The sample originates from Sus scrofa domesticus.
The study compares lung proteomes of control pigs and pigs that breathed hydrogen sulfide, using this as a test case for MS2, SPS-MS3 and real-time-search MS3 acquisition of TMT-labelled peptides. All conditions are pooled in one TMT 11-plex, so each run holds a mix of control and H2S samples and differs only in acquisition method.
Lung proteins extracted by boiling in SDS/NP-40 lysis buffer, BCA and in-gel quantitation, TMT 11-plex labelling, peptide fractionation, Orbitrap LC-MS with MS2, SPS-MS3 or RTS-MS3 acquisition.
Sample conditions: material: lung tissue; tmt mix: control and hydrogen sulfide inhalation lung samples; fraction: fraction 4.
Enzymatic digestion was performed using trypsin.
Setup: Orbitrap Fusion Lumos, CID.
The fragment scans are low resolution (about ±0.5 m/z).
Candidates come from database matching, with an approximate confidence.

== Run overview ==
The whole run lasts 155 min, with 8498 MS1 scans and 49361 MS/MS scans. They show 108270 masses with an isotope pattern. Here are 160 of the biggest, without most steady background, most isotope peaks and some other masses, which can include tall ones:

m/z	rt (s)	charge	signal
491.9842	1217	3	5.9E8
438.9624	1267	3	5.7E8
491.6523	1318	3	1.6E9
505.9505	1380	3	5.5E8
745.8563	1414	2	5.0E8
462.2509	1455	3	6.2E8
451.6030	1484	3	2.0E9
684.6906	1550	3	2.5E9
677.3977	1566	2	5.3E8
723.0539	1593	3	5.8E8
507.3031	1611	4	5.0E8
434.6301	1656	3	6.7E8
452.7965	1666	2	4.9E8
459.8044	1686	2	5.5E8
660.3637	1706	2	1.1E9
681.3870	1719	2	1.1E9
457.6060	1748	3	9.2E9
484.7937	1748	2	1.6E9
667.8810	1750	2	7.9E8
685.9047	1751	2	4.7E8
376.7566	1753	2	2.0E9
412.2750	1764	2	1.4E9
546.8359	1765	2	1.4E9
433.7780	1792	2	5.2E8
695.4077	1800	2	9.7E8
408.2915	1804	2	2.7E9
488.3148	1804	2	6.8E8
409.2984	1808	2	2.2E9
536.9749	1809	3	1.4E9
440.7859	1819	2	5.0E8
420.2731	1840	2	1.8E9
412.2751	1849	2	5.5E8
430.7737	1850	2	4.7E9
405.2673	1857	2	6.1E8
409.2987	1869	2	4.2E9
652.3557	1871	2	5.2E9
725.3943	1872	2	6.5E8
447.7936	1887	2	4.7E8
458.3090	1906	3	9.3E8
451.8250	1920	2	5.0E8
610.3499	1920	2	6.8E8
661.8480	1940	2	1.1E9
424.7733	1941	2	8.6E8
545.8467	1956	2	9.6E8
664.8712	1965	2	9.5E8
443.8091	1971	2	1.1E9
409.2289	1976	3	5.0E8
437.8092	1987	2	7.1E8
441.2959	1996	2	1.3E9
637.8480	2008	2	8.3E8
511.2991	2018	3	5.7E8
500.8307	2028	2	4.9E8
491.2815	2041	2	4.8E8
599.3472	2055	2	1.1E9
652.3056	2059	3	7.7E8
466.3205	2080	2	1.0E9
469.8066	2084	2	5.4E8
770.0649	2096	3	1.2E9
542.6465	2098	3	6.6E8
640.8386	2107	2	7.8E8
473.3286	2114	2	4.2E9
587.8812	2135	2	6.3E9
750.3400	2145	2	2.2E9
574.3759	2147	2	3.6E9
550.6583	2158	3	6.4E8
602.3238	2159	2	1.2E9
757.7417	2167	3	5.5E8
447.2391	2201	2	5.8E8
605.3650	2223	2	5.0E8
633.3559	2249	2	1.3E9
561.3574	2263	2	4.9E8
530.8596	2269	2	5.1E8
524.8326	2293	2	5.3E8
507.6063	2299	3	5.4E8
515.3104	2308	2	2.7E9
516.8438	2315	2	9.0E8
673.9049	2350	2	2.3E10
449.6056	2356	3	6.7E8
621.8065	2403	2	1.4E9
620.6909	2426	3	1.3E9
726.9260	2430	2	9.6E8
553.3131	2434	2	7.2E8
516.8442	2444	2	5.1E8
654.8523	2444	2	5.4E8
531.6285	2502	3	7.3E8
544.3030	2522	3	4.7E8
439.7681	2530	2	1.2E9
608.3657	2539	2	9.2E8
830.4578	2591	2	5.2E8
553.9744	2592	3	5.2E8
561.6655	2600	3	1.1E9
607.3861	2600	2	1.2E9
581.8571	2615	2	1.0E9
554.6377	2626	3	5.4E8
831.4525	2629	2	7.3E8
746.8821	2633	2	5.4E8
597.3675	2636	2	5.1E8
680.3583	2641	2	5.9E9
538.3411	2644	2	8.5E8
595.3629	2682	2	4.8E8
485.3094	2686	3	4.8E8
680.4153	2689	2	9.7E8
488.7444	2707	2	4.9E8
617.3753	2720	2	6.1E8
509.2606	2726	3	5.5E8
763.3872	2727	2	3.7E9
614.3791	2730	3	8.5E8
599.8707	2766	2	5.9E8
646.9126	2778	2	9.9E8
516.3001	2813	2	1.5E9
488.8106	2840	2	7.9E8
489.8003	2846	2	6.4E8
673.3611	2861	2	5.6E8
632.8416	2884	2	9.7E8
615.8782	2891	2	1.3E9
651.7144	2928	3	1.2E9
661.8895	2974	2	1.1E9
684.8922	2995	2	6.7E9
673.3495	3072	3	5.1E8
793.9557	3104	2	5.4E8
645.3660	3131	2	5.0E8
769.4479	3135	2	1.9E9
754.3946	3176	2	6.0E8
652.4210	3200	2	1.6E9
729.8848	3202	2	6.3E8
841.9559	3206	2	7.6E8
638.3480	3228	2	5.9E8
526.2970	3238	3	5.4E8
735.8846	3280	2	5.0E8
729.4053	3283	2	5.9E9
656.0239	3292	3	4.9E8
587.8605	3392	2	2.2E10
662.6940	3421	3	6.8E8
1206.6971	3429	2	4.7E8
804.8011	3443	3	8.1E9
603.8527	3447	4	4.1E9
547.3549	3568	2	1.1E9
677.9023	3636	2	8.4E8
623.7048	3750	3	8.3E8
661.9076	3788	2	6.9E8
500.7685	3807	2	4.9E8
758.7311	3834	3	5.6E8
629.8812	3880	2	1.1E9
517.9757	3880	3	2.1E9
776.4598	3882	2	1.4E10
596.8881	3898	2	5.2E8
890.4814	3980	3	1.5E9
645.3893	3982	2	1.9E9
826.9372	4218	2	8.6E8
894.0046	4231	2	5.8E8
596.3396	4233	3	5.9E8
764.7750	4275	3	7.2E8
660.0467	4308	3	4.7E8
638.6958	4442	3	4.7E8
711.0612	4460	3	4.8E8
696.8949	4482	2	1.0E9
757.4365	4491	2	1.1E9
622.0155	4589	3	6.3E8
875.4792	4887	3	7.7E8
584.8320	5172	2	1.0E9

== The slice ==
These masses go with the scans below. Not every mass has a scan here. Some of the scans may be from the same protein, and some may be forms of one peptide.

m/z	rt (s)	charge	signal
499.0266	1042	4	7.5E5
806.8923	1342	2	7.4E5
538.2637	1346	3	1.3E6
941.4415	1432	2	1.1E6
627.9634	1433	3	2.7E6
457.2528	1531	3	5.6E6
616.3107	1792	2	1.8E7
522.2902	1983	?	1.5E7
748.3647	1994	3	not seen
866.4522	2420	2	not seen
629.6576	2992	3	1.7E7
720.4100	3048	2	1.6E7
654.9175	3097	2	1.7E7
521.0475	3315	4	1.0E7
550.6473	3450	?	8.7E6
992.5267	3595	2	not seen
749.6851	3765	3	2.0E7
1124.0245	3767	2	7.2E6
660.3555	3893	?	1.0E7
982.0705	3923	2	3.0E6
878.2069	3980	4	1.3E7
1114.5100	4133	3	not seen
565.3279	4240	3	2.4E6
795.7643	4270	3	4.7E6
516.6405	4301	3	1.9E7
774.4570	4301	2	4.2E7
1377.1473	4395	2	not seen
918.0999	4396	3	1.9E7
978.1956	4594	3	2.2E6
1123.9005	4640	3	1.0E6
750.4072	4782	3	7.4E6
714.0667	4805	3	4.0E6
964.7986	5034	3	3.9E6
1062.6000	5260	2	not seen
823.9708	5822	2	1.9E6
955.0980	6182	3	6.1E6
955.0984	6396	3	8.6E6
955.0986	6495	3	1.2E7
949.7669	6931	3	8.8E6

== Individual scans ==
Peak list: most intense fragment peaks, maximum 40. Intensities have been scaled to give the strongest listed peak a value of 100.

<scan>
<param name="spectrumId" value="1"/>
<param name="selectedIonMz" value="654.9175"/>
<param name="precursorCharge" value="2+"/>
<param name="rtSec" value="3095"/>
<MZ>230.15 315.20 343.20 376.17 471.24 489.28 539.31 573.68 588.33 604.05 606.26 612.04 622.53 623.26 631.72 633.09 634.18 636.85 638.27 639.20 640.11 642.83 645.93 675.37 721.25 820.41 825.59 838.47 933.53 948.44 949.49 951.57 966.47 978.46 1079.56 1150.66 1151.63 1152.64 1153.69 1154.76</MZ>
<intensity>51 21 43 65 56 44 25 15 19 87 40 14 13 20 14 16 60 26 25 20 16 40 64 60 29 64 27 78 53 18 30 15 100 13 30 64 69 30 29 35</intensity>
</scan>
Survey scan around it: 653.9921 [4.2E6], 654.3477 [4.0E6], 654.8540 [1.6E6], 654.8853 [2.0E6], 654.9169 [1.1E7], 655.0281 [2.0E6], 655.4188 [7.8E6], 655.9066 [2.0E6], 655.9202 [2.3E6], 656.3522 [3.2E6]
Ion assignments: y1 at 376.17, y2 at 489.28, y3 at 588.33, y4 at 675.37, y5 at 838.47, y6 at 966.47, b1 at 343.20, b2 at 471.24, b3 at 634.18, b4 at 721.25, b5 at 820.41, b6 at 933.53, y6-H2O at 948.44, a1 at 315.20, a3 at 606.26, p-H2O++ at 645.93
Candidate sequences:
  [TMT6plex]-IQYSVIK[TMT6plex] 99%
Protein: Palmitoyl-protein thioesterase ABHD10, mitochondrial (A0A8D1CBL3)

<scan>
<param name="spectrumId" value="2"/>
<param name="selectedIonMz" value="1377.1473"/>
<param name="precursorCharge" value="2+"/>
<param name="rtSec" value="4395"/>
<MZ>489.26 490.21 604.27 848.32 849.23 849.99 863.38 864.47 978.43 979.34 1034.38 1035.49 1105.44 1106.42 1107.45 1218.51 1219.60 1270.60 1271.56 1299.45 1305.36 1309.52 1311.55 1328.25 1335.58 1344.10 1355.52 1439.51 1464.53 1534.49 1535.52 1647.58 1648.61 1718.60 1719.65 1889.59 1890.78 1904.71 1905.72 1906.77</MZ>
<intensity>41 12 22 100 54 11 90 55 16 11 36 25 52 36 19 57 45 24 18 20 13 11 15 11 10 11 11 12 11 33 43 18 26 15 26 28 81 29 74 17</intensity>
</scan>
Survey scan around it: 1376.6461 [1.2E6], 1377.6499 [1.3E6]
Ion assignments: y2 at 489.26, y3 at 604.27, y6 at 863.38, y7 at 978.43, y8 at 1107.45, y9 at 1270.60, y11 at 1534.49, y12 at 1647.58, y13 at 1718.60, y14 at 1904.71, b6 at 848.32, b7 at 1034.38, b8 at 1105.44, b9 at 1218.51, b11-H2O at 1464.53, y2 M+1 at 490.21, b6 M+1 at 849.23, y6 M+1 at 864.47, y7 M+1 at 979.34, b7 M+1 at 1035.49, b8 M+1 at 1106.42, b9 M+1 at 1219.60, y9 M+1 at 1271.56
Candidate sequences:
  [TMT6plex]-EESSADWALYTYEDGSDDLK[TMT6plex] picked at isotope +1 99%
Protein: Drebrin (A0A8D1ZZX2)

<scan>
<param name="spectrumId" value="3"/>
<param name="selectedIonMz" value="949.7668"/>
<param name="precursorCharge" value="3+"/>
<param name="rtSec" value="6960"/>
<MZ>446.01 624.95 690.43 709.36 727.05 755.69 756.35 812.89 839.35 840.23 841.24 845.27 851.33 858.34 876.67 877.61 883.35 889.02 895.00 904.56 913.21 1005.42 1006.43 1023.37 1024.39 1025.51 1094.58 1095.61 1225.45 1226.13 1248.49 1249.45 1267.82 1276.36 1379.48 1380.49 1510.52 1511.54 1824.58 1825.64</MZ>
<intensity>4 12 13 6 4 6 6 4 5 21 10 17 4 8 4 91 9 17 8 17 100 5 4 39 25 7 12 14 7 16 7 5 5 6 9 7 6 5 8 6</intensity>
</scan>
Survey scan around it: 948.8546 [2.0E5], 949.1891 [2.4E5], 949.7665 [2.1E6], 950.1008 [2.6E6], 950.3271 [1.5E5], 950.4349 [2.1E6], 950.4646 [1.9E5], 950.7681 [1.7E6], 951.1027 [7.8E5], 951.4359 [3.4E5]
Ion assignments: y9 at 1023.37, y10 at 1094.58, b9 at 1248.49, b9++ at 624.95, b10 at 1379.48, b10++ at 690.43, b11 at 1510.52, b11++ at 755.69, b12++ at 812.89, b13++ at 877.61, b14 at 1824.58, b14++ at 913.21, b20++ at 1225.45, b21++ at 1276.36, y7-H2O at 851.33, y9-H2O at 1005.42, y9 M+1 at 1024.39, b9 M+1 at 1249.45, b10 M+1 at 1380.49, b11 M+1 at 1511.54, b14 M+1 at 1825.64
Candidate sequences:
  [TMT6plex]-NPTDEYLDAMMNEAPGPINFTMF 60%
  anything else 40%
Protein: Myosin light chain 12A (MYL12A, F2Z5V6), if the peptide is right

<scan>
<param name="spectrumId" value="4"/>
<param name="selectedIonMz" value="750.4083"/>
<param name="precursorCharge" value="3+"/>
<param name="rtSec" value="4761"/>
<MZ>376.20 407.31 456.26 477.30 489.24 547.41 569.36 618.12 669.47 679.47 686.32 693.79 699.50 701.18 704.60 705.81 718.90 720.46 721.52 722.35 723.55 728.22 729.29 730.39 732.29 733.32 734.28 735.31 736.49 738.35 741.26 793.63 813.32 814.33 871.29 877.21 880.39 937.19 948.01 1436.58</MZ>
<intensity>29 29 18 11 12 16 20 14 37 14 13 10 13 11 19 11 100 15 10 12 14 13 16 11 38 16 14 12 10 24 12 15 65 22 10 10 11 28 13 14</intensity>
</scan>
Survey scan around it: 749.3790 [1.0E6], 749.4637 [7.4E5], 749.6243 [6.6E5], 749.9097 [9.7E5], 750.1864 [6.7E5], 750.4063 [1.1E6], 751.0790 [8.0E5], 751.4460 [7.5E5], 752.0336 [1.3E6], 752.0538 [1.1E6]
Ion assignments: y1 at 376.20, y5 at 813.32, y5++ at 407.31, b4 at 720.46, b7++ at 547.41, b9++ at 669.47, b10 at 1436.58, b10++ at 718.90, y14-H2O++ or b14++ at 937.19, y5 M+1 at 814.33
Candidate sequences:
  [TMT6plex]-ETIFPYLEDVPDPQK[TMT6plex] 60%
  anything else 40%
Protein: CN hydrolase domain-containing protein (VNN2, A0A4X1V8P2), if the peptide is right

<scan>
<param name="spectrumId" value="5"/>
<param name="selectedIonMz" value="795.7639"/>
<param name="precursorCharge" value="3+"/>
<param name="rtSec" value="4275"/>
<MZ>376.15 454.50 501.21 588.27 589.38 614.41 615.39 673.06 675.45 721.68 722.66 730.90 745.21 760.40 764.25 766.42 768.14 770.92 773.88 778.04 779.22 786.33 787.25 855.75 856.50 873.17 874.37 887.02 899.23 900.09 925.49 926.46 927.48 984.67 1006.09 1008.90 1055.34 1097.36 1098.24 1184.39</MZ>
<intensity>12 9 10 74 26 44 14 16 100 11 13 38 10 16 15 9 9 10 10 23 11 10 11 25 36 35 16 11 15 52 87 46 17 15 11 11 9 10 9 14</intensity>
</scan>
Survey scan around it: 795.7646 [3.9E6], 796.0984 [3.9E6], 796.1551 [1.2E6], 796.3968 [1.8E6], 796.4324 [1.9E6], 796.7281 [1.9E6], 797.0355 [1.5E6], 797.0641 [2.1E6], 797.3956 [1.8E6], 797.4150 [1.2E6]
Ion assignments: y1 at 376.15, y3 at 588.27, y4 at 675.45, y11++ at 730.90, y12++ at 787.25, b3 at 501.21, b4 at 614.41, b7 at 925.49, b14++ at 855.75, y3 M+1 at 589.38, b4 M+1 at 615.39, b7 M+1 at 926.46
Candidate sequences:
  [TMT6plex]-SALLPTIPDTEDDISPDK[TMT6plex] 90%
Protein: Protein cereblon (CRBN, A0A4X1V634)

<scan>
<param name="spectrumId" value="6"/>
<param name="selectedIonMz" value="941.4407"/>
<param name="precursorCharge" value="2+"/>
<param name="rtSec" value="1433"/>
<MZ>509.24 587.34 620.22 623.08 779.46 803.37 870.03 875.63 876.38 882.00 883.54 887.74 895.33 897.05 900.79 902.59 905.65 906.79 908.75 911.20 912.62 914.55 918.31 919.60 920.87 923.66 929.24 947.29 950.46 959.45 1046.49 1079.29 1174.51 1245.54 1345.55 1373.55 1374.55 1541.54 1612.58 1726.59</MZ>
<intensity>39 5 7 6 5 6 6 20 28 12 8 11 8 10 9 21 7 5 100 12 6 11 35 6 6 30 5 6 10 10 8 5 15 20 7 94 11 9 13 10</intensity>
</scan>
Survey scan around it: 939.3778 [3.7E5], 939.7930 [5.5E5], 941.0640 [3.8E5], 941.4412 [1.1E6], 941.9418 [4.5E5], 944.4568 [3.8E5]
Ion assignments: y6 at 509.24, y11 at 1079.29, b3 at 587.34, b5 at 803.37, b6 at 918.31, b7 at 1046.49, b8 at 1174.51, b9 at 1245.54, b10 at 1373.55, b12 at 1541.54, b13 at 1612.58, b15 at 1726.59, y7-NH3 at 620.22, y10-NH3 at 947.29, a10 at 1345.55, b10 M+1 at 1374.55
Candidate sequences:
  [TMT6plex]-VEESEDQQAQPAAGGH 99%
Protein: Major facilitator superfamily domain-containing protein 6 (MFSD6, A1DWM3)

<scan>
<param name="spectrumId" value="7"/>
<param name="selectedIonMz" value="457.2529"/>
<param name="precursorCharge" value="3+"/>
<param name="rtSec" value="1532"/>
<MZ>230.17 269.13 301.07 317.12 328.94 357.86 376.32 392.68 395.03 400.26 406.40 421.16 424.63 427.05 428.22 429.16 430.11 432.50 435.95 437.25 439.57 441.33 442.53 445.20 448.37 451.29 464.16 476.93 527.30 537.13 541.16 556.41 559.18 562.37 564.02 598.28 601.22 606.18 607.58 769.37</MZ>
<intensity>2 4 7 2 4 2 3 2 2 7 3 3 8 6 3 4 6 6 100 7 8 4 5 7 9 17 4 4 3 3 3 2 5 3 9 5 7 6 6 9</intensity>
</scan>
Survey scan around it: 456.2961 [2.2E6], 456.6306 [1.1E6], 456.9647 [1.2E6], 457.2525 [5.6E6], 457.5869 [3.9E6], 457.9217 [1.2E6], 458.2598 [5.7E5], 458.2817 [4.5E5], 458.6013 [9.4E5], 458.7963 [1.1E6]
Ion assignments: y3 at 317.12, y4 at 464.16, y5 at 601.22, b3 at 559.18, b5 at 769.37, b7++ at 527.30, b9++ at 598.28, y8-NH3++ at 448.37, p-H2O+++ at 451.29
Candidate sequences:
  [TMT6plex]-VETPLHM[Oxidation]AAR 99%
Protein: Ankyrin-1 (A0A8D0SYI6)

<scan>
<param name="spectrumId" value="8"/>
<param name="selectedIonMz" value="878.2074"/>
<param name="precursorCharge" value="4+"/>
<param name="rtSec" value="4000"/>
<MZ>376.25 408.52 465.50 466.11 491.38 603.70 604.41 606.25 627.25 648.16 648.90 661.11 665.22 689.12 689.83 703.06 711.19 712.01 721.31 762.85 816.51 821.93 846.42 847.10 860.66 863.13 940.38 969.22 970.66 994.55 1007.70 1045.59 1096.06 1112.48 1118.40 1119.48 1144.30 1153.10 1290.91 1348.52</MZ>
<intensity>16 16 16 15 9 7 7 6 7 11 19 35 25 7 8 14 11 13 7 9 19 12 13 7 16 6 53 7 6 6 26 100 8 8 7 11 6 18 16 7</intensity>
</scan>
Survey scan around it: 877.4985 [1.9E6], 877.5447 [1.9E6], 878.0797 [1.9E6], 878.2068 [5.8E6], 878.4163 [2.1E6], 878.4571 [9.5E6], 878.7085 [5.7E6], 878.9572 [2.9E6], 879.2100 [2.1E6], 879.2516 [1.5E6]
Ion assignments: y1 at 376.25, y2 at 491.38, y3 at 606.25, y4 at 721.31, y14++ at 940.38, y14+++ at 627.25, y20++ at 1290.91, y21++ at 1348.52, b3++ at 408.52, b4++ at 466.11, b7++ at 661.11, b10++ at 816.51, y11++ or y18-H2O+++ at 762.85
Candidate sequences:
  [TMT6plex]-K[TMT6plex]LDDYLNTPLPEEIDTSTREDDDK[TMT6plex] 99%
Protein: Chloride intracellular channel protein (CLIC5, A0A5G2Q7W2)

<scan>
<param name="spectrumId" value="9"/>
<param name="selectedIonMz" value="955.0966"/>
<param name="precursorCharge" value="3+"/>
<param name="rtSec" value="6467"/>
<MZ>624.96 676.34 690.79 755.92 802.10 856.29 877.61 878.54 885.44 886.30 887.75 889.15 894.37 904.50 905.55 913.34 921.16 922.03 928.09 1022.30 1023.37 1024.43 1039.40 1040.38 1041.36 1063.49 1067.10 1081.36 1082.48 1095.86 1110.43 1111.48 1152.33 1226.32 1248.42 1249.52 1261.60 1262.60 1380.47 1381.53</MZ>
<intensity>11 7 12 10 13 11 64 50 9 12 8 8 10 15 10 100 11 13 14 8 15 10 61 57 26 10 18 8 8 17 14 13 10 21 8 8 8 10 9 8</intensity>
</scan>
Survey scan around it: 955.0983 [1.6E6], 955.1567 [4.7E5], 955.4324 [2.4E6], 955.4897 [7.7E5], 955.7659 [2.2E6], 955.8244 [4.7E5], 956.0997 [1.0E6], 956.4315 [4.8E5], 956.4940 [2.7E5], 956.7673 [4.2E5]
Ion assignments: y7 at 885.44, y9 at 1039.40, y10 at 1110.43, b9 at 1248.42, b9++ at 624.96, b11++ at 755.92, b13++ at 877.61, b14++ at 913.34, b19++ at 1152.33, y10 M+1 at 1111.48
Candidate sequences:
  [TMT6plex]-NPTDEYLDAMMNEAPGPINFTM[Oxidation]F 35%
  [TMT6plex]-NPTDEYLDAMMNEAP[Oxidation]GPINFTMF 20%
  [TMT6plex]-NPTDEYLDAMMNEAPGP[Oxidation]INFTMF 5%
  anything else 40%
Protein: Myosin light chain 12A (MYL12A, F2Z5V6), if the peptide is right

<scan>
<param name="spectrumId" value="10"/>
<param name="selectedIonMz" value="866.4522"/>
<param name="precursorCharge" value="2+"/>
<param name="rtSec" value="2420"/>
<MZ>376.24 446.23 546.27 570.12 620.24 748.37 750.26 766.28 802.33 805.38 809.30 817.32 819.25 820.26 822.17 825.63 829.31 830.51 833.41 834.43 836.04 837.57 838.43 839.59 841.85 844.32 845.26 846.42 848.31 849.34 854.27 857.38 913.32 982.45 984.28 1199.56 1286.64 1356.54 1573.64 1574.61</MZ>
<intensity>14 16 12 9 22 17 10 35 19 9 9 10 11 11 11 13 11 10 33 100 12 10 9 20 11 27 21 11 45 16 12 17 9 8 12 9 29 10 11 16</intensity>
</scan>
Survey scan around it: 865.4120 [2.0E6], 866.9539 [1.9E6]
Ion assignments: y1 at 376.24, y3 at 546.27, y5 at 748.37, y7 at 982.45, y9 at 1199.56, y10 at 1286.64, b2 at 446.23, b5 at 750.26, b6 at 913.32, b7 at 984.28, b11 at 1356.54, y6-NH3 at 802.33, p-H2O++ at 857.38
Candidate sequences:
  [TMT6plex]-TDSGC[Carbamidomethyl]YATTGLK[TMT6plex] 99%
Protein: protein-tyrosine-phosphatase (A0A8D1H3L3)

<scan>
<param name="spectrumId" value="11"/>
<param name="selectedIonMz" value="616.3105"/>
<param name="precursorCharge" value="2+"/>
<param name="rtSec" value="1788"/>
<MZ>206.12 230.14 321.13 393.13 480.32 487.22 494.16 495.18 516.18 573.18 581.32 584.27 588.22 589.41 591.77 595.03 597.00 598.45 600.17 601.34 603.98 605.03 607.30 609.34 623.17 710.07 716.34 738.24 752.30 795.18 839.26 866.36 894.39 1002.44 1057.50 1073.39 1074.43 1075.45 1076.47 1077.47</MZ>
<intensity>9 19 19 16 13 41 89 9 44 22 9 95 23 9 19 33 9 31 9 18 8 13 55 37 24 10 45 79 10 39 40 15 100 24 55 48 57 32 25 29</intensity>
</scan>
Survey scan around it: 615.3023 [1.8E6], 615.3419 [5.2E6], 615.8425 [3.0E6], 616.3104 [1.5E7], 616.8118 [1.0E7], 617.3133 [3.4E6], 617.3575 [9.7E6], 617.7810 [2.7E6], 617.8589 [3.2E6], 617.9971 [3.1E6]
Ion assignments: y4 at 494.16, y5 at 623.17, y6 at 752.30, y7 at 839.26, b1 at 393.13, b2 at 480.32, b3 at 609.34, b4 at 738.24, b5 at 795.18, b6 at 894.39, b7 at 1057.50, y2-NH3 at 321.13, a3 at 581.32, a6 at 866.36, p-H2O++ at 607.30, y4 M+1 at 495.18
Candidate sequences:
  [TMT6plex]-YSEEGVYR 99%
Protein: Palmitoyl-protein thioesterase ABHD10, mitochondrial (A0A8D1CBL3)

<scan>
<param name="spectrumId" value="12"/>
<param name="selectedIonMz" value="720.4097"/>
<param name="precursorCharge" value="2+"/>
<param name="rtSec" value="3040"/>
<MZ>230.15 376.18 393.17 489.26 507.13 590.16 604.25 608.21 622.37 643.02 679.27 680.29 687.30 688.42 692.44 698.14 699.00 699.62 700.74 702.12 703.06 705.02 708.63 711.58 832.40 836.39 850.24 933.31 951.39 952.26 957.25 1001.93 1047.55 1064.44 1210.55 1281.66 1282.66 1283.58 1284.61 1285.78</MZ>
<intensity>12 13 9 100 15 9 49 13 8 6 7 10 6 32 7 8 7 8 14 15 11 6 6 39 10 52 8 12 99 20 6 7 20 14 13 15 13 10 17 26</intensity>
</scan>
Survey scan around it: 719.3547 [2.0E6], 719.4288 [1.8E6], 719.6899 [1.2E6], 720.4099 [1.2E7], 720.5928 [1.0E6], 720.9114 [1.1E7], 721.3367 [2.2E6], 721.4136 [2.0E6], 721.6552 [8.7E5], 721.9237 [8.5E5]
Ion assignments: y1 at 376.18, y3 at 590.16, y6 at 933.31, y7 at 1047.55, b1 at 393.17, b2 at 507.13, b3 at 622.37, b5 at 850.24, b7 at 1064.44, y4-H2O at 687.30, b2-H2O at 489.26, b3-H2O at 604.25, b5-H2O at 832.40, p-H2O++ at 711.58
Candidate sequences:
  [TMT6plex]-YNDIDLTK[TMT6plex] 95%
Protein: Glutamate--cysteine ligase (A0A480K1F4)

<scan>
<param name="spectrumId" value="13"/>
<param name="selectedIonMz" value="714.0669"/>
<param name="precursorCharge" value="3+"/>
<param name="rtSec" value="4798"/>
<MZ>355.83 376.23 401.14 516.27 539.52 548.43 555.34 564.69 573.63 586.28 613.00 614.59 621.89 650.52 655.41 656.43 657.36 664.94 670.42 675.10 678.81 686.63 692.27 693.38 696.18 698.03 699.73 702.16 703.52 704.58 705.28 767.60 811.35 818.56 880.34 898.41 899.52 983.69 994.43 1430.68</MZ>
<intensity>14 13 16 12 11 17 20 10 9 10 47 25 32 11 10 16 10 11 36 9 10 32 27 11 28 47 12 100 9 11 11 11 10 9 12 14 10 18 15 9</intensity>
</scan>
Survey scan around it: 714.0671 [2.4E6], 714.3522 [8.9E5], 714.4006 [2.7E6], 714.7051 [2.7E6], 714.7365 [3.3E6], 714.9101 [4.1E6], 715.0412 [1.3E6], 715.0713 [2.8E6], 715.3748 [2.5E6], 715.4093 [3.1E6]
Ion assignments: y3 at 401.14, y4 at 516.27, y6++ at 355.83, y7 at 811.35, y8 at 898.41, y10++ at 573.63, b3 at 555.34, b5 at 767.60, b7 at 994.43, b8++ at 548.43, b9++ at 621.89, b11 at 1430.68, b16++ at 983.69, y6-H2O at 692.27, y10-H2O++ at 564.69, b8-H2O++ at 539.52, b10-H2O++ at 656.43, b9-H2O++ or y5 at 613.00, b6 or y8-H2O at 880.34, y6-H2O M+1 at 693.38
Candidate sequences:
  [TMT6plex]-LVIPDLNTM[Oxidation]STPPDILR 99%
Protein: MLV-related proviral Env polyprotein (A0A480UMG5)

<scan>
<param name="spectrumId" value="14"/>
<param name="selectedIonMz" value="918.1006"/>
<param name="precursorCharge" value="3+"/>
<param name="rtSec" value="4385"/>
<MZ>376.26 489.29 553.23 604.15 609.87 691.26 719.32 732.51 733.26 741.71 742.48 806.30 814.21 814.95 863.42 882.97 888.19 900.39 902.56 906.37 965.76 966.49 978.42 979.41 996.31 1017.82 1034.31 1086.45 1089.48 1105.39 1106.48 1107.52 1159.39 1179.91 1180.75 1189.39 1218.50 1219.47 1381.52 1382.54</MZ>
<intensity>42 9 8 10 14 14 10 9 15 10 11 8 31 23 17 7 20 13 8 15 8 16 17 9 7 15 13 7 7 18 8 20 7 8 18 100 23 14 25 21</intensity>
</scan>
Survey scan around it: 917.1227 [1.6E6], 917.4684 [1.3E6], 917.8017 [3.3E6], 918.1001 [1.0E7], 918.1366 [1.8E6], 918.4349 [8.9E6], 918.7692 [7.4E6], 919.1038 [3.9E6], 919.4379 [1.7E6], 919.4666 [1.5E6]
Ion assignments: y1 at 376.26, y2 at 489.29, y4 at 719.32, y5 at 806.30, y6 at 863.42, y7 at 978.42, y8 at 1107.52, b5 at 733.26, b7 at 1034.31, b8 at 1105.39, b8++ at 553.23, b9 at 1218.50, b9++ at 609.87, b10 at 1381.52, b10++ at 691.26, b11++ at 741.71, b13++ at 888.19, b16++ at 1017.82, b19++ at 1189.39, b12-H2O++ at 814.21, b19-H2O++ at 1179.91, y7 M+1 at 979.41, b8 M+1 at 1106.48, b9 M+1 at 1219.47, b10 M+1 at 1382.54
Candidate sequences:
  [TMT6plex]-EESSADWALYTYEDGSDDLK[TMT6plex] 99%
Protein: Drebrin (A0A8D1ZZX2)

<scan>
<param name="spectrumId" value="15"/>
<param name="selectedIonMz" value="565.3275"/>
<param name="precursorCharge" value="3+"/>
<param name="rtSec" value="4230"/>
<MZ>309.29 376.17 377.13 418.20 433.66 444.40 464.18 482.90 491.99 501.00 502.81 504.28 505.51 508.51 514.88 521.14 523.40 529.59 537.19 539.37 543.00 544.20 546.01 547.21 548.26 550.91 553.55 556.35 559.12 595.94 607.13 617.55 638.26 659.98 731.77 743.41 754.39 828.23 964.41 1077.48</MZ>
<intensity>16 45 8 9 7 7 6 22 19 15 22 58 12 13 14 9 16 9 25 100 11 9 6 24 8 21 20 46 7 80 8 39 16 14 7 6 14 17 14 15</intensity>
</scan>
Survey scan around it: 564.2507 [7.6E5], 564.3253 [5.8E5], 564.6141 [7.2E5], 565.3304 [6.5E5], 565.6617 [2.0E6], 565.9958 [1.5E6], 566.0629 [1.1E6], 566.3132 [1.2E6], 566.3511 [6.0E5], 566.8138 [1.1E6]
Ion assignments: y1 at 376.17, y2 at 504.28, y3 at 617.55, y3++ at 309.29, b6 at 964.41, b6++ at 482.90, b7 at 1077.48, b7++ at 539.37, b8++ at 595.94, b9++ at 659.98, y1 M+1 at 377.13
Candidate sequences:
  [TMT6plex]-VC[Carbamidomethyl]VDFNIIQK[TMT6plex] 99%
Protein: Isoleucine--tRNA ligase, cytoplasmic (IARS1, A0A8D0NUF4)

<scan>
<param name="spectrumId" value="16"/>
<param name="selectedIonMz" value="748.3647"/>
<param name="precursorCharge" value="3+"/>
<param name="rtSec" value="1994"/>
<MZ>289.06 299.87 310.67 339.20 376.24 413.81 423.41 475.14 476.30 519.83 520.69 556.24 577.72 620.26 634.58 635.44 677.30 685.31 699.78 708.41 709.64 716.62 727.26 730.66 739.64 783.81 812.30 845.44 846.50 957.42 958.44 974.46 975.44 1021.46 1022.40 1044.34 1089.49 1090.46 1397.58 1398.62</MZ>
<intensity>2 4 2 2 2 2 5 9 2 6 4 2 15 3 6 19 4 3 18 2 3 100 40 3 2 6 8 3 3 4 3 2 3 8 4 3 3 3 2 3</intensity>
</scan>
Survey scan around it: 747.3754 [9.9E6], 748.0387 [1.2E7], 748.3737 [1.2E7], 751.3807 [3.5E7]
Ion assignments: -
Candidate sequences: no confident match

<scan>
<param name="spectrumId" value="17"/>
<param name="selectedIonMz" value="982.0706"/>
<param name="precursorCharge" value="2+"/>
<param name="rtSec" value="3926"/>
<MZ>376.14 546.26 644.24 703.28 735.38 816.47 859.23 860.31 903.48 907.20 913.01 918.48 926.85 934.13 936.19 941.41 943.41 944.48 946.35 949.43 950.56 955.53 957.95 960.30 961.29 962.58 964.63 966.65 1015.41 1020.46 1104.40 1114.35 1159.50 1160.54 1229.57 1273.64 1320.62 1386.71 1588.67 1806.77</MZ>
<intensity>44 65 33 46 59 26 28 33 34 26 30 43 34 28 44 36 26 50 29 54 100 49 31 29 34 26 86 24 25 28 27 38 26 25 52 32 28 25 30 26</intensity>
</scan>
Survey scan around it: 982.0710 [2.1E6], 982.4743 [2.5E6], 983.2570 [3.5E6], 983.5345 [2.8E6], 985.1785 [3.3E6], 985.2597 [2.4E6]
Ion assignments: y1 at 376.14, y6 at 903.48, b4 at 644.24, b7 at 961.29, b9 at 1159.50, b7-H2O at 943.41
Candidate sequences:
  [TMT6plex]-VVTDETSVVLISDK[TMT6plex] 90%
Protein: Ankyrin-1 (A0A8D0SYI6)

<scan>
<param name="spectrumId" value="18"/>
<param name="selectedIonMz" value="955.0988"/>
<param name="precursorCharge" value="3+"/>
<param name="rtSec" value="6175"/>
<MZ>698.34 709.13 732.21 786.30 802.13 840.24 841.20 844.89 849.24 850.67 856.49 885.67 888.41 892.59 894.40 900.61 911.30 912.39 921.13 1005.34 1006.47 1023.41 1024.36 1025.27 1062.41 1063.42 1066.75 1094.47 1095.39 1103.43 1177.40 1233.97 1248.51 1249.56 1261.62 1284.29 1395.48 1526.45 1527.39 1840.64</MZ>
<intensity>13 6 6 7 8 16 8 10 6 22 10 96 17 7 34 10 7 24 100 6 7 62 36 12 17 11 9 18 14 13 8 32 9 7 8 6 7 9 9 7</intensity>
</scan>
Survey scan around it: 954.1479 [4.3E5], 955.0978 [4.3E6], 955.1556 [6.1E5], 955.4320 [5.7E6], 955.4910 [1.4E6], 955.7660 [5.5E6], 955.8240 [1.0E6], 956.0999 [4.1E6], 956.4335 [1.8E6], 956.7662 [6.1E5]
Ion assignments: y9 at 1023.41, y10 at 1094.47, b5 at 786.30, b7 at 1062.41, b8 at 1177.40, b9 at 1248.51, b10 at 1395.48, b10++ at 698.34, b11 at 1526.45, b13++ at 885.67, b14 at 1840.64, b14++ at 921.13, b18++ at 1103.43, b20++ at 1233.97, b21++ at 1284.29, y9-H2O at 1005.34, y9-NH3 at 1006.47, b14-H2O++ or b14-NH3++ at 912.39, y9 M+1 at 1024.36, b7 M+1 at 1063.42, y10 M+1 at 1095.39, b9 M+1 at 1249.56, b11 M+1 at 1527.39
Candidate sequences:
  [TMT6plex]-NPTDEYLDAM[Oxidation]MNEAPGPINFTMF 85%
  [TMT6plex]-NPTDEYLDAMM[Oxidation]NEAPGPINFTMF 5%
Protein: Myosin light chain 12A (MYL12A, F2Z5V6)

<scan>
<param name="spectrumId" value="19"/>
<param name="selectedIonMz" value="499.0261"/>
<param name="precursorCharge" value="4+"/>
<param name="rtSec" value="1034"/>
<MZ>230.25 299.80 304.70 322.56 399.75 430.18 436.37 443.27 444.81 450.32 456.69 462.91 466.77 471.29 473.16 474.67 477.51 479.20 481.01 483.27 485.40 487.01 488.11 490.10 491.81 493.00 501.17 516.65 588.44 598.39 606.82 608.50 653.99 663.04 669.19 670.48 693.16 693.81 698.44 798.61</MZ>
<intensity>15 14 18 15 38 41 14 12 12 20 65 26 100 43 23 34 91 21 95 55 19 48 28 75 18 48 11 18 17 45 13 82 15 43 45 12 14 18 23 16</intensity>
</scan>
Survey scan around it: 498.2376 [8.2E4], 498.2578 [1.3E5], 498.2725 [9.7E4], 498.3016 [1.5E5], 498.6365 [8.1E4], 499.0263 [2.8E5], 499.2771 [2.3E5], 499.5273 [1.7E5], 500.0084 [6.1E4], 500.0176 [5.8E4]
Ion assignments: y5 at 608.50, y5++ at 304.70, y9++ at 663.04, y10++ at 698.44, b2 at 430.18, b3 at 501.17, b5 at 669.19, b6 at 798.61, b7++ at 450.32, b9++ at 693.81, a3 at 473.16, b3-H2O or y6++ at 483.27, b4 or y8++ at 598.39
Candidate sequences:
  [TMT6plex]-EAAPAETEK[TMT6plex]PAHQR 99%
Protein: Probable RNA-binding protein 19 (RBM19, A0A0B8RVJ5)

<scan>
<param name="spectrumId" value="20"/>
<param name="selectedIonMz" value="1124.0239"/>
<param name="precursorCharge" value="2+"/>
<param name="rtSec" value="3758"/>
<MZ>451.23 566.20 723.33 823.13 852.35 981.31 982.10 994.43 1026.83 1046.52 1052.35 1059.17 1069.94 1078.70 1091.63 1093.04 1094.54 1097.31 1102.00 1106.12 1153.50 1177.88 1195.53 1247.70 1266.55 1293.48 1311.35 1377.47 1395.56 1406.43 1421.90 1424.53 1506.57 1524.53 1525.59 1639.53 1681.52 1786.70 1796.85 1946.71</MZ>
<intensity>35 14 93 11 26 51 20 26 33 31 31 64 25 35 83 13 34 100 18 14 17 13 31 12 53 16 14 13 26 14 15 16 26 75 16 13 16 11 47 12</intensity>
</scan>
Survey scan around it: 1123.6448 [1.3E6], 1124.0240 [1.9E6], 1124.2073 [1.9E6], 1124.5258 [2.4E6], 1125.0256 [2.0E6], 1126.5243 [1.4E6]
Ion assignments: y3 at 451.23, y4 at 566.20, y6 at 823.13, y9 at 1094.54, y10 at 1195.53, y11 at 1266.55, y12 at 1395.56, y13 at 1524.53, y14 at 1639.53, y15 at 1786.70, y16 at 1946.71, b4 at 723.33, b5 at 852.35, b6 at 981.31, b7 at 1052.35, b8 at 1153.50, b10 at 1311.35, b11 at 1424.53, b13 at 1681.52, b14 at 1796.85, y12-H2O at 1377.47, y13-H2O at 1506.57, b10-H2O at 1293.48, b11-H2O at 1406.43, y13 M+1 at 1525.59
Candidate sequences:
  [TMT6plex]-AC[Carbamidomethyl]FDEEATGTIQEDYLR 99%
Protein: Myosin light chain 12A (MYL12A, F2Z5V6)

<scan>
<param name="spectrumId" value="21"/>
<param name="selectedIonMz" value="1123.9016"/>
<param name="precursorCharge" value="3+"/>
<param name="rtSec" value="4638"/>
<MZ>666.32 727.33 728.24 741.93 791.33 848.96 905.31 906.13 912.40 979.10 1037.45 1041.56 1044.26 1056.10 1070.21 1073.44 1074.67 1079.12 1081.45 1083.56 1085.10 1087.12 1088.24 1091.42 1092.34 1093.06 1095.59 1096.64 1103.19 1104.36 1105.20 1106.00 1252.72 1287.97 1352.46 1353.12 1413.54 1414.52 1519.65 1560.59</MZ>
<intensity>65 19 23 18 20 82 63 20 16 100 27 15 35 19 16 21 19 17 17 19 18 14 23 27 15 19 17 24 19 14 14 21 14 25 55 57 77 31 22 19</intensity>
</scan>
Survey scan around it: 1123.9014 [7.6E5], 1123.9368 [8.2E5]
Ion assignments: y6 at 666.32, y13 at 1413.54, y14 at 1560.59, y20++ at 1103.19, b5 at 1037.45, b9++ at 741.93, b10++ at 791.33, b11++ at 848.96, b12++ at 905.31, b13++ at 979.10, b18++ at 1252.72, b19++ at 1287.97, b20++ at 1353.12, y13 M+1 at 1414.52
Candidate sequences:
  [TMT6plex]-K[TMT6plex]TSFDQDSDVDLFPSDFTAEPPSLPR 90%
Protein: DNA topoisomerase 2 (TOP2B, A0A4X1UIY2)

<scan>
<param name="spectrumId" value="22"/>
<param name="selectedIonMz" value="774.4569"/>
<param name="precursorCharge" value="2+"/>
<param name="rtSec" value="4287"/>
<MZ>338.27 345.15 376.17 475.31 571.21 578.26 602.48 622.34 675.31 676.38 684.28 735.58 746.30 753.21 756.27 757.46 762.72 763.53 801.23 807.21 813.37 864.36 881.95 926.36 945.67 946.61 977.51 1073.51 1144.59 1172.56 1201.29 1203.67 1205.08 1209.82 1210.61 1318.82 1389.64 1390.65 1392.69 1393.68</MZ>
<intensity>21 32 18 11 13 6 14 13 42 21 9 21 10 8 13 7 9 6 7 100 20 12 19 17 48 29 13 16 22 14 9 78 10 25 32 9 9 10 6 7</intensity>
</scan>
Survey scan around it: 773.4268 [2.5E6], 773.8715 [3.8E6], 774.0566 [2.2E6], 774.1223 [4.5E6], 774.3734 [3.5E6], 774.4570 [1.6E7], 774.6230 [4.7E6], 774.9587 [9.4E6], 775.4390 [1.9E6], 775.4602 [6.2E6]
Ion assignments: y1 at 376.17, y2 at 475.31, y3 at 622.34, y4 at 735.58, y5 at 864.36, y6 at 977.51, y8 at 1203.67, y8++ at 602.48, b1 at 345.15, b3 at 571.21, b4 at 684.28, b5 at 813.37, b6 at 926.36, b7 at 1073.51, b8 at 1172.56, a8 at 1144.59
Candidate sequences:
  [TMT6plex]-DPEIELFVK[TMT6plex] 99%
Protein: a variant or close relative of Chloride intracellular channel protein (CLIC5, A0A5G2Q7W2)

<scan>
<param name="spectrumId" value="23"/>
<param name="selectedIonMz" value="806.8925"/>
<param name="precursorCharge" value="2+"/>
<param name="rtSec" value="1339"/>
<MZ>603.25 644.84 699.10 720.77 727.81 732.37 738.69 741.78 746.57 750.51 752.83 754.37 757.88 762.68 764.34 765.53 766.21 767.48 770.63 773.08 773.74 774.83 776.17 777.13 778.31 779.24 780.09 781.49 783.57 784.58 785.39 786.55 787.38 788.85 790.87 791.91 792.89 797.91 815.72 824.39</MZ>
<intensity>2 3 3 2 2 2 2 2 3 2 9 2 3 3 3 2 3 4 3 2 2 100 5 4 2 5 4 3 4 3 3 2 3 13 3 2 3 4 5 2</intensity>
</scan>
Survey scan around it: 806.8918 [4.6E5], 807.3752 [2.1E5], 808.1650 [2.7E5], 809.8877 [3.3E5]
Ion assignments: b3 at 603.25, b4 at 732.37
Candidate sequences:
  [TMT6plex]-DEEEETQM[Oxidation]K[TMT6plex] 90%
Protein: Drebrin (A0A8D1ZZX2)

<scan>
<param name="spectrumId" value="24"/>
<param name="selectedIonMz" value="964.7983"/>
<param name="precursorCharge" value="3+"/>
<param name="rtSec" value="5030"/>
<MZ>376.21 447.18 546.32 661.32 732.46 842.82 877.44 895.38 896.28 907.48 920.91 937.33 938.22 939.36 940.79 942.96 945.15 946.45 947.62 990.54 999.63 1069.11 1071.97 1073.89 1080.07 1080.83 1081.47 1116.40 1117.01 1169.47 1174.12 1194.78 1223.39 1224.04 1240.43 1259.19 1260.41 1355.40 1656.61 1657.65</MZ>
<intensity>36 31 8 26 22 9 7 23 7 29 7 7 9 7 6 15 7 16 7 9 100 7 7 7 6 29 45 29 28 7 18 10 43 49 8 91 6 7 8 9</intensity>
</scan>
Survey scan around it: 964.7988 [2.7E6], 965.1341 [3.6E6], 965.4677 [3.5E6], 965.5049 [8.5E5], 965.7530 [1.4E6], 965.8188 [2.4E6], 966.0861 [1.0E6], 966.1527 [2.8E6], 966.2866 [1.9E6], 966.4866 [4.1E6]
Ion assignments: y1 at 376.21, y2 at 447.18, y3 at 546.32, y4 at 661.32, y5 at 732.46, y6 at 895.38, b6 at 938.22, b8 at 1169.47, b9 at 1240.43, b10 at 1355.40, b13++ at 842.82, b14++ at 907.48, b16++ at 999.63, b17++ at 1081.47, b18++ at 1116.40, b19++ at 1174.12, b20++ at 1224.04, b21++ at 1259.19, y6-H2O at 877.44, b16-H2O++ at 990.54, b17-H2O++ at 1071.97, a13 at 1656.61, y6 M+1 at 896.28
Candidate sequences:
  [TMT6plex]-DEFTN[Deamidated]TC[Carbamidomethyl]AADSEIELAYADVAK[TMT6plex] 90%
Protein: Chloride intracellular channel protein (CLIC5, A0A5G2Q7W2)

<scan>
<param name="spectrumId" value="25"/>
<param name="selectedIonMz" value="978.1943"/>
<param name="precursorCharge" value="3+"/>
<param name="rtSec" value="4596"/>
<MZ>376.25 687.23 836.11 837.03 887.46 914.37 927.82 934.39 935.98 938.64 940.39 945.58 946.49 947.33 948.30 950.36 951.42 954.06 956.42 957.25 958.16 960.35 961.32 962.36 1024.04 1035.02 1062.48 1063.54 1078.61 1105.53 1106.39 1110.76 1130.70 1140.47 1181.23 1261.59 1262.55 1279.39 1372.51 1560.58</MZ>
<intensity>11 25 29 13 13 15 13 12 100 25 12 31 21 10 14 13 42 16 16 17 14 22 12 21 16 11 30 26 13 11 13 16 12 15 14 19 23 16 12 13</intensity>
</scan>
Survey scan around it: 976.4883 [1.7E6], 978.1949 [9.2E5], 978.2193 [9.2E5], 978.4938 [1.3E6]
Ion assignments: y1 at 376.25, y7 at 934.39, y8 at 1062.48, y18++ at 1024.04, b16++ at 935.98, b23++ at 1279.39, y21-H2O++ at 1130.70, y8 M+1 at 1063.54
Candidate sequences:
  [TMT6plex]-RRISGSAFVGAMPVPDQPSSASEK[TMT6plex] 80%
  anything else 20%
Protein: Catenin delta-2 (A0A8D0SUM6), if the peptide is right

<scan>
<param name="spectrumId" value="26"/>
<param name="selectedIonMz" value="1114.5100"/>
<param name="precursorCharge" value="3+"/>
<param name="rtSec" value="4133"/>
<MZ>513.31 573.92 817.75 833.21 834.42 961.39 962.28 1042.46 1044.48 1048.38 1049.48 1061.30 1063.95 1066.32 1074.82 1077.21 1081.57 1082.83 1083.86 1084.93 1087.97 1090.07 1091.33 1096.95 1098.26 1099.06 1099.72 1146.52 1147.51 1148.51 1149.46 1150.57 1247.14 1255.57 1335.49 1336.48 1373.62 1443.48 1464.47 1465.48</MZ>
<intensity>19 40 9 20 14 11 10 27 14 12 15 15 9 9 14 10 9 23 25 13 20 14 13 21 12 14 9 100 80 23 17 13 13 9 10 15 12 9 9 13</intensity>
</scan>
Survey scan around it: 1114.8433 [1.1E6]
Ion assignments: y2 at 513.31, y6 at 1049.48, y7 at 1146.52, y7++ at 573.92, y9 at 1373.62, y11++ at 817.75, y15++ at 1096.95, b6 at 961.39, b7 at 1048.38, b9 at 1335.49, y15-H2O++ at 1087.97
Candidate sequences:
  [TMT6plex]-DLPYDQSTWEEDEMNIPEYEDHK[TMT6plex] 99%
Protein: Chromodomain-helicase-DNA-binding protein 3 isoform X2 (A0A480HQ26)

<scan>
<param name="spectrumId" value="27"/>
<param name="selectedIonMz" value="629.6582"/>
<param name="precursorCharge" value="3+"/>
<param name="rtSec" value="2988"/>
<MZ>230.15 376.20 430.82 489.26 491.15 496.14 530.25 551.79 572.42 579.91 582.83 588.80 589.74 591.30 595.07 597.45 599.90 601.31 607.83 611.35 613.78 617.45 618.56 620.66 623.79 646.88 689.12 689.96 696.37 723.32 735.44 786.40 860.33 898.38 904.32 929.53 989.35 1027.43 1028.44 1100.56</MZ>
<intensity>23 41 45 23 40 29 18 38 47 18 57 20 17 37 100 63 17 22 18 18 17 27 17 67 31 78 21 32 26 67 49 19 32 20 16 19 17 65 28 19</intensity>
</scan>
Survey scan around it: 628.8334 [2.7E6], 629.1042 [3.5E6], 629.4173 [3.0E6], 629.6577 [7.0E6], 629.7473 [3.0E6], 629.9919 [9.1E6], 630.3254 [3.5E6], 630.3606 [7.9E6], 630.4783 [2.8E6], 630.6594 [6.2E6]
Ion assignments: y4 at 496.14, y5 at 595.07, y6 at 723.32, y7 at 860.33, y7++ at 430.82, y8 at 989.35, b4 at 735.44, b5 at 898.38, b6 at 1027.43, b7++ at 582.83, b8++ at 646.88, b9++ at 696.37, p-H2O+++ at 623.79, b6 M+1 at 1028.44
Candidate sequences:
  [TMT6plex]-TLQYYEHQVTGYR 99%
Protein: Guanylate cyclase soluble subunit alpha-2 (GUCY1A2, A0A4X1V6P0)

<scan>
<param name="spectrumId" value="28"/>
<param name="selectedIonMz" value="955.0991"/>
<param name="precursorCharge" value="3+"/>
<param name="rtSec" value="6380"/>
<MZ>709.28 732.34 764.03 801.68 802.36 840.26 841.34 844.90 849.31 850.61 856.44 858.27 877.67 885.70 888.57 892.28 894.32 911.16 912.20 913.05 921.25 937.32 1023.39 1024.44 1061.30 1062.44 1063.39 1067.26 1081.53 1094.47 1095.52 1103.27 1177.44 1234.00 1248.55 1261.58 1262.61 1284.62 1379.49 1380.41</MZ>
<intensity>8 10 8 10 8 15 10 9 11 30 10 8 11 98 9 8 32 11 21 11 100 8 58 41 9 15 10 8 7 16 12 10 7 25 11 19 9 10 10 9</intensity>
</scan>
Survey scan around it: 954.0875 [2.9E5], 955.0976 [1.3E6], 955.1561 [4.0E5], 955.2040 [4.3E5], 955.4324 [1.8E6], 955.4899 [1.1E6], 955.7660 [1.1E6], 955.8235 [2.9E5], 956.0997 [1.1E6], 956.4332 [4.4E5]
The same precursor as scan 18, but 3 min later. A modification may sit on another residue here, which would move the fragments between the two sites. The peaks in common include scan 18's b8, b9, b13++, b14++, b18++, b20++, y9 and y10.
Ion assignments: y9 at 1023.39, y10 at 1094.47, b7 at 1062.44, b8 at 1177.44, b9 at 1248.55, b10 at 1379.49, b11++ at 764.03, b13++ at 885.70, b14++ at 921.25, b18++ at 1103.27, b20++ at 1234.00, y9 M+1 at 1024.44, b7 M+1 at 1063.39, y10 M+1 at 1095.52, b10 M+1 at 1380.41
Candidate sequences:
  [TMT6plex]-NPTDEYLDAMM[Oxidation]NEAPGPINFTMF 55%
  [TMT6plex]-NPTDEYLDAM[Oxidation]MNEAPGPINFTMF 35%
Protein: Myosin light chain 12A (MYL12A, F2Z5V6)

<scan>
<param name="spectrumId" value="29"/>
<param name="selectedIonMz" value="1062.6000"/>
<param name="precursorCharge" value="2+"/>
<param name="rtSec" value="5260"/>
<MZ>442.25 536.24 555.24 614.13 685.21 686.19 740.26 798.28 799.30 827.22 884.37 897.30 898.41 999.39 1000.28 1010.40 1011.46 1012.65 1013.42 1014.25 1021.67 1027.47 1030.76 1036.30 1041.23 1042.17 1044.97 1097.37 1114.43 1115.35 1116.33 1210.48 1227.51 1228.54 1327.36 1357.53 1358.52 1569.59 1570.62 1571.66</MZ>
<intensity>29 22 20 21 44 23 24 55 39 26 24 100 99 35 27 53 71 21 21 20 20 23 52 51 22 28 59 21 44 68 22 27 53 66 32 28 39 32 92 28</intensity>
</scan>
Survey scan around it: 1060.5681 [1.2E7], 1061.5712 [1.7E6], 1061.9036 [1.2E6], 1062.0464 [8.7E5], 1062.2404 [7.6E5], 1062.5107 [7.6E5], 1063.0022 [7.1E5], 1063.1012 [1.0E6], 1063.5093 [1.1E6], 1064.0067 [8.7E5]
Ion assignments: y8 at 898.41, y12 at 1357.53, y14 at 1569.59, b2 at 442.25, b3 at 555.24
Candidate sequences:
  [TMT6plex]-LVIPDLNTMSTPPDILR 65%
  [TMT6plex]-PRPEGMLTLETFFK[TMT6plex] 5%
  anything else 30%
Protein: MLV-related proviral Env polyprotein (A0A480UMG5), if the peptide is right

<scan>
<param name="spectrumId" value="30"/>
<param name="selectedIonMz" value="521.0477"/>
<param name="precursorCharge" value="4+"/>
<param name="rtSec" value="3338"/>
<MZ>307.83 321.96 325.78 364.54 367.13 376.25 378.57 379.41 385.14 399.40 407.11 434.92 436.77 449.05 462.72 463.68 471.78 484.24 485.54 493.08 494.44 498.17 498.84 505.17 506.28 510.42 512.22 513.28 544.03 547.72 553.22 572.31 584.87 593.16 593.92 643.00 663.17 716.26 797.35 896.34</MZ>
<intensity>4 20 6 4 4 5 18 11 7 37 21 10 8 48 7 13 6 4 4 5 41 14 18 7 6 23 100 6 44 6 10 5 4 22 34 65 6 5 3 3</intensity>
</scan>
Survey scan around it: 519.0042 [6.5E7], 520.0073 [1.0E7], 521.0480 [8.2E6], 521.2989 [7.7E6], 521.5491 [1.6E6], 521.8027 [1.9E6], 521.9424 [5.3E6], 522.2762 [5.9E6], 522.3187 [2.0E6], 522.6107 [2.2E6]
Ion assignments: y1 at 376.25, y6++ at 436.77, y7++ at 494.44, y8++ at 544.03, y9++ at 593.16, y10++ at 643.00, y12+++ at 510.42, b1 at 367.13, b2 at 553.22, b3++ at 325.78, b4 at 797.35, b4++ at 399.40, b5 at 896.34, b5++ at 449.05, b6++ at 498.17, b7++ at 547.72
Candidate sequences:
  [TMT6plex]-HWPFVVVN[Deamidated]DAGRPK[TMT6plex] 98%
Protein: Heat shock protein family A (Hsp70) member 8 (HSPA8, A0A286ZWK2)

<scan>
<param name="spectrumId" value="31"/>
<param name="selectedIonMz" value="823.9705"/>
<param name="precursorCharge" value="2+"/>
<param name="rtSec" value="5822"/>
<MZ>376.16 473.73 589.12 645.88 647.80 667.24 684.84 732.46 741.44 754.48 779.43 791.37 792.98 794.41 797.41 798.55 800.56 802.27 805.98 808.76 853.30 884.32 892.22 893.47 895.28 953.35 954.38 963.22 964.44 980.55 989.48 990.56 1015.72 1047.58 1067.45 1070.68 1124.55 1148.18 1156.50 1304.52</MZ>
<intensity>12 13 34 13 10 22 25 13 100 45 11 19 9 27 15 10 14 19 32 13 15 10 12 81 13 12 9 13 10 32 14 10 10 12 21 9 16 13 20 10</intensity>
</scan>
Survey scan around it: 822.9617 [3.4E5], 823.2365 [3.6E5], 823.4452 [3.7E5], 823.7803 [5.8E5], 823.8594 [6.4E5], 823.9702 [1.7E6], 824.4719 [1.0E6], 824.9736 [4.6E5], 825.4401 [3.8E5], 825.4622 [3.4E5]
Ion assignments: y6 at 667.24, y7 at 754.48, y8 at 853.30, y13 at 1304.52, b6 at 794.41, b7 at 893.47, b8 at 980.55, b9 at 1067.45, b10 at 1124.55
Candidate sequences:
  [TMT6plex]-IAPSPVVSSGPFLF 90%
Protein: Neuropilin (NRP1, A0A8D1SBT0)

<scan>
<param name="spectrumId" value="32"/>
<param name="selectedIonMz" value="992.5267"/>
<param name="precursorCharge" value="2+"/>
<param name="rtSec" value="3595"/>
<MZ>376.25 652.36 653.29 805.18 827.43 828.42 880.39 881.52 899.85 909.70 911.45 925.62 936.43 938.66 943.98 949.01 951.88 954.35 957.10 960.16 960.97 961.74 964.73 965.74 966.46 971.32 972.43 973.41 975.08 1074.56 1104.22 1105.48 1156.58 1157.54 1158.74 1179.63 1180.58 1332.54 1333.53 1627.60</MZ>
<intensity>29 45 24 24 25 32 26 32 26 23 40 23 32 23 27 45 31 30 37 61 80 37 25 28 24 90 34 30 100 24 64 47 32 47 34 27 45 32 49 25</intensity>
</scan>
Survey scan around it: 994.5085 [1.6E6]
Ion assignments: y1 at 376.25, y3 at 652.36, y5 at 880.39, y8 at 1179.63, b5 at 805.18, b8 at 1104.22, b10 at 1332.54, b7-H2O at 971.32, y3 M+1 at 653.29, b7-H2O M+1 at 972.43
Candidate sequences:
  [TMT6plex]-QISC[Carbamidomethyl]SPSDLDYLK[TMT6plex] 90%
Protein: MLV-related proviral Env polyprotein (A0A480UMG5)

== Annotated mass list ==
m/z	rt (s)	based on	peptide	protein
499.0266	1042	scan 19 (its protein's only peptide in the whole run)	[TMT6plex]-EAAPAETEK[TMT6plex]PAHQR	RBM19 (rests on one peptide)
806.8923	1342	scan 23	[TMT6plex]-DEEEETQM[Oxidation]K[TMT6plex]	Drebrin (A0A8D1ZZX2)
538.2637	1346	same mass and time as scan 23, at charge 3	[TMT6plex]-DEEEETQM[Oxidation]K[TMT6plex]	Drebrin (A0A8D1ZZX2)
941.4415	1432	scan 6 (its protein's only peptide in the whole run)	[TMT6plex]-VEESEDQQAQPAAGGH	MFSD6 (rests on one peptide)
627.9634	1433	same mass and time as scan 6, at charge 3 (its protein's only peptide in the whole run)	[TMT6plex]-VEESEDQQAQPAAGGH	MFSD6 (rests on one peptide)
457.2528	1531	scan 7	[TMT6plex]-VETPLHM[Oxidation]AAR	Ankyrin-1 (A0A8D0SYI6)
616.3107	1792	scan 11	[TMT6plex]-YSEEGVYR	Palmitoyl-protein thioesterase ABHD10, mitochondrial (A0A8D1CBL3)
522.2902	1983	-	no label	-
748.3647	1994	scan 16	no label	-
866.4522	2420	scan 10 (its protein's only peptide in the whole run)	[TMT6plex]-TDSGC[Carbamidomethyl]YATTGLK[TMT6plex]	protein-tyrosine-phosphatase (A0A8D1H3L3) (rests on one peptide)
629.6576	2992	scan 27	[TMT6plex]-TLQYYEHQVTGYR	GUCY1A2
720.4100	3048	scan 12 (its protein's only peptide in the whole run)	[TMT6plex]-YNDIDLTK[TMT6plex]	Glutamate--cysteine ligase (A0A480K1F4) (rests on one peptide)
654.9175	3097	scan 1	[TMT6plex]-IQYSVIK[TMT6plex]	Palmitoyl-protein thioesterase ABHD10, mitochondrial (A0A8D1CBL3)
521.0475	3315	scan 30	[TMT6plex]-HWPFVVVN[Deamidated]DAGRPK[TMT6plex]	HSPA8
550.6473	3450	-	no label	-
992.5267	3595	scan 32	[TMT6plex]-QISC[Carbamidomethyl]SPSDLDYLK[TMT6plex]	MLV-related proviral Env polyprotein (A0A480UMG5)
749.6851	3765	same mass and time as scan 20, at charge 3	[TMT6plex]-AC[Carbamidomethyl]FDEEATGTIQEDYLR	MYL12A
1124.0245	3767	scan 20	[TMT6plex]-AC[Carbamidomethyl]FDEEATGTIQEDYLR	MYL12A
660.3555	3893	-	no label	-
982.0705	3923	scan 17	[TMT6plex]-VVTDETSVVLISDK[TMT6plex]	Ankyrin-1 (A0A8D0SYI6)
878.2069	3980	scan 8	[TMT6plex]-K[TMT6plex]LDDYLNTPLPEEIDTSTREDDDK[TMT6plex]	CLIC5
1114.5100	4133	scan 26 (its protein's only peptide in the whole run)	[TMT6plex]-DLPYDQSTWEEDEMNIPEYEDHK[TMT6plex]	Chromodomain-helicase-DNA-binding protein 3 isoform X2 (A0A480HQ26) (rests on one peptide)
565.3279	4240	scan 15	[TMT6plex]-VC[Carbamidomethyl]VDFNIIQK[TMT6plex]	IARS1
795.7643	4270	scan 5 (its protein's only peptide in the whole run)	[TMT6plex]-SALLPTIPDTEDDISPDK[TMT6plex]	CRBN (rests on one peptide)
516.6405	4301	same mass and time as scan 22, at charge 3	[TMT6plex]-DPEIELFVK[TMT6plex]	a variant or close relative of CLIC5
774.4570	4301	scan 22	[TMT6plex]-DPEIELFVK[TMT6plex]	a variant or close relative of CLIC5
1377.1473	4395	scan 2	[TMT6plex]-EESSADWALYTYEDGSDDLK[TMT6plex] picked at isotope +1	Drebrin (A0A8D1ZZX2)
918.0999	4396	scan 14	[TMT6plex]-EESSADWALYTYEDGSDDLK[TMT6plex]	Drebrin (A0A8D1ZZX2)
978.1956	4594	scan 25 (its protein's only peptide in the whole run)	[TMT6plex]-RRISGSAFVGAMPVPDQPSSASEK[TMT6plex] (uncertain)	Catenin delta-2 (A0A8D0SUM6), if the peptide is right (rests on one peptide)
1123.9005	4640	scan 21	[TMT6plex]-K[TMT6plex]TSFDQDSDVDLFPSDFTAEPPSLPR	TOP2B
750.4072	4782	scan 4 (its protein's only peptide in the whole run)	[TMT6plex]-ETIFPYLEDVPDPQK[TMT6plex] (uncertain)	VNN2, if the peptide is right (rests on one peptide)
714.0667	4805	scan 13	[TMT6plex]-LVIPDLNTM[Oxidation]STPPDILR	MLV-related proviral Env polyprotein (A0A480UMG5)
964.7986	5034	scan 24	[TMT6plex]-DEFTN[Deamidated]TC[Carbamidomethyl]AADSEIELAYADVAK[TMT6plex]	CLIC5
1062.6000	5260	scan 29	[TMT6plex]-LVIPDLNTMSTPPDILR (uncertain)	MLV-related proviral Env polyprotein (A0A480UMG5), if the peptide is right
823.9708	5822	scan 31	[TMT6plex]-IAPSPVVSSGPFLF	NRP1
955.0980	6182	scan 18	[TMT6plex]-NPTDEYLDAM[Oxidation]MNEAPGPINFTMF (site uncertain)	MYL12A
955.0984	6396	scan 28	[TMT6plex]-NPTDEYLDAMM[Oxidation]NEAPGPINFTMF (site uncertain)	MYL12A
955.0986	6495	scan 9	[TMT6plex]-NPTDEYLDAMMNEAPGPINFTM[Oxidation]F (only a guess)	MYL12A, if the peptide is right
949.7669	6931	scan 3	[TMT6plex]-NPTDEYLDAMMNEAPGPINFTMF (uncertain)	MYL12A, if the peptide is right

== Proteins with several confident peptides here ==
- Scans 1 and 11: 2 peptides of Palmitoyl-protein thioesterase ABHD10, mitochondrial (A0A8D1CBL3). These scans cover residues 213-227 of its 310 residues.
- Scans 2, 14 and 23: 2 peptides of Drebrin (A0A8D1ZZX2). These scans cover residues 23-42 and 262-270 of its 828 residues.
- Scans 7 and 17: 2 peptides of Ankyrin-1 (A0A8D0SYI6). These scans cover residues 441-450 and 792-805 of its 1916 residues.
- Scans 8, 22 and 24: 3 peptides of Chloride intracellular channel protein (CLIC5, A0A5G2Q7W2) or of its close relatives.
- Scans 13 and 32: 2 peptides of MLV-related proviral Env polyprotein (A0A480UMG5). These scans cover residues 93-109 and 189-201 of its 294 residues. Scan 29 may belong here too.
- Scans 18, 20 and 28: 2 peptides of Myosin light chain 12A (MYL12A, F2Z5V6). These scans cover residues 70-92 and 114-130 of its 178 residues. Scans 3 and 9 may belong here too.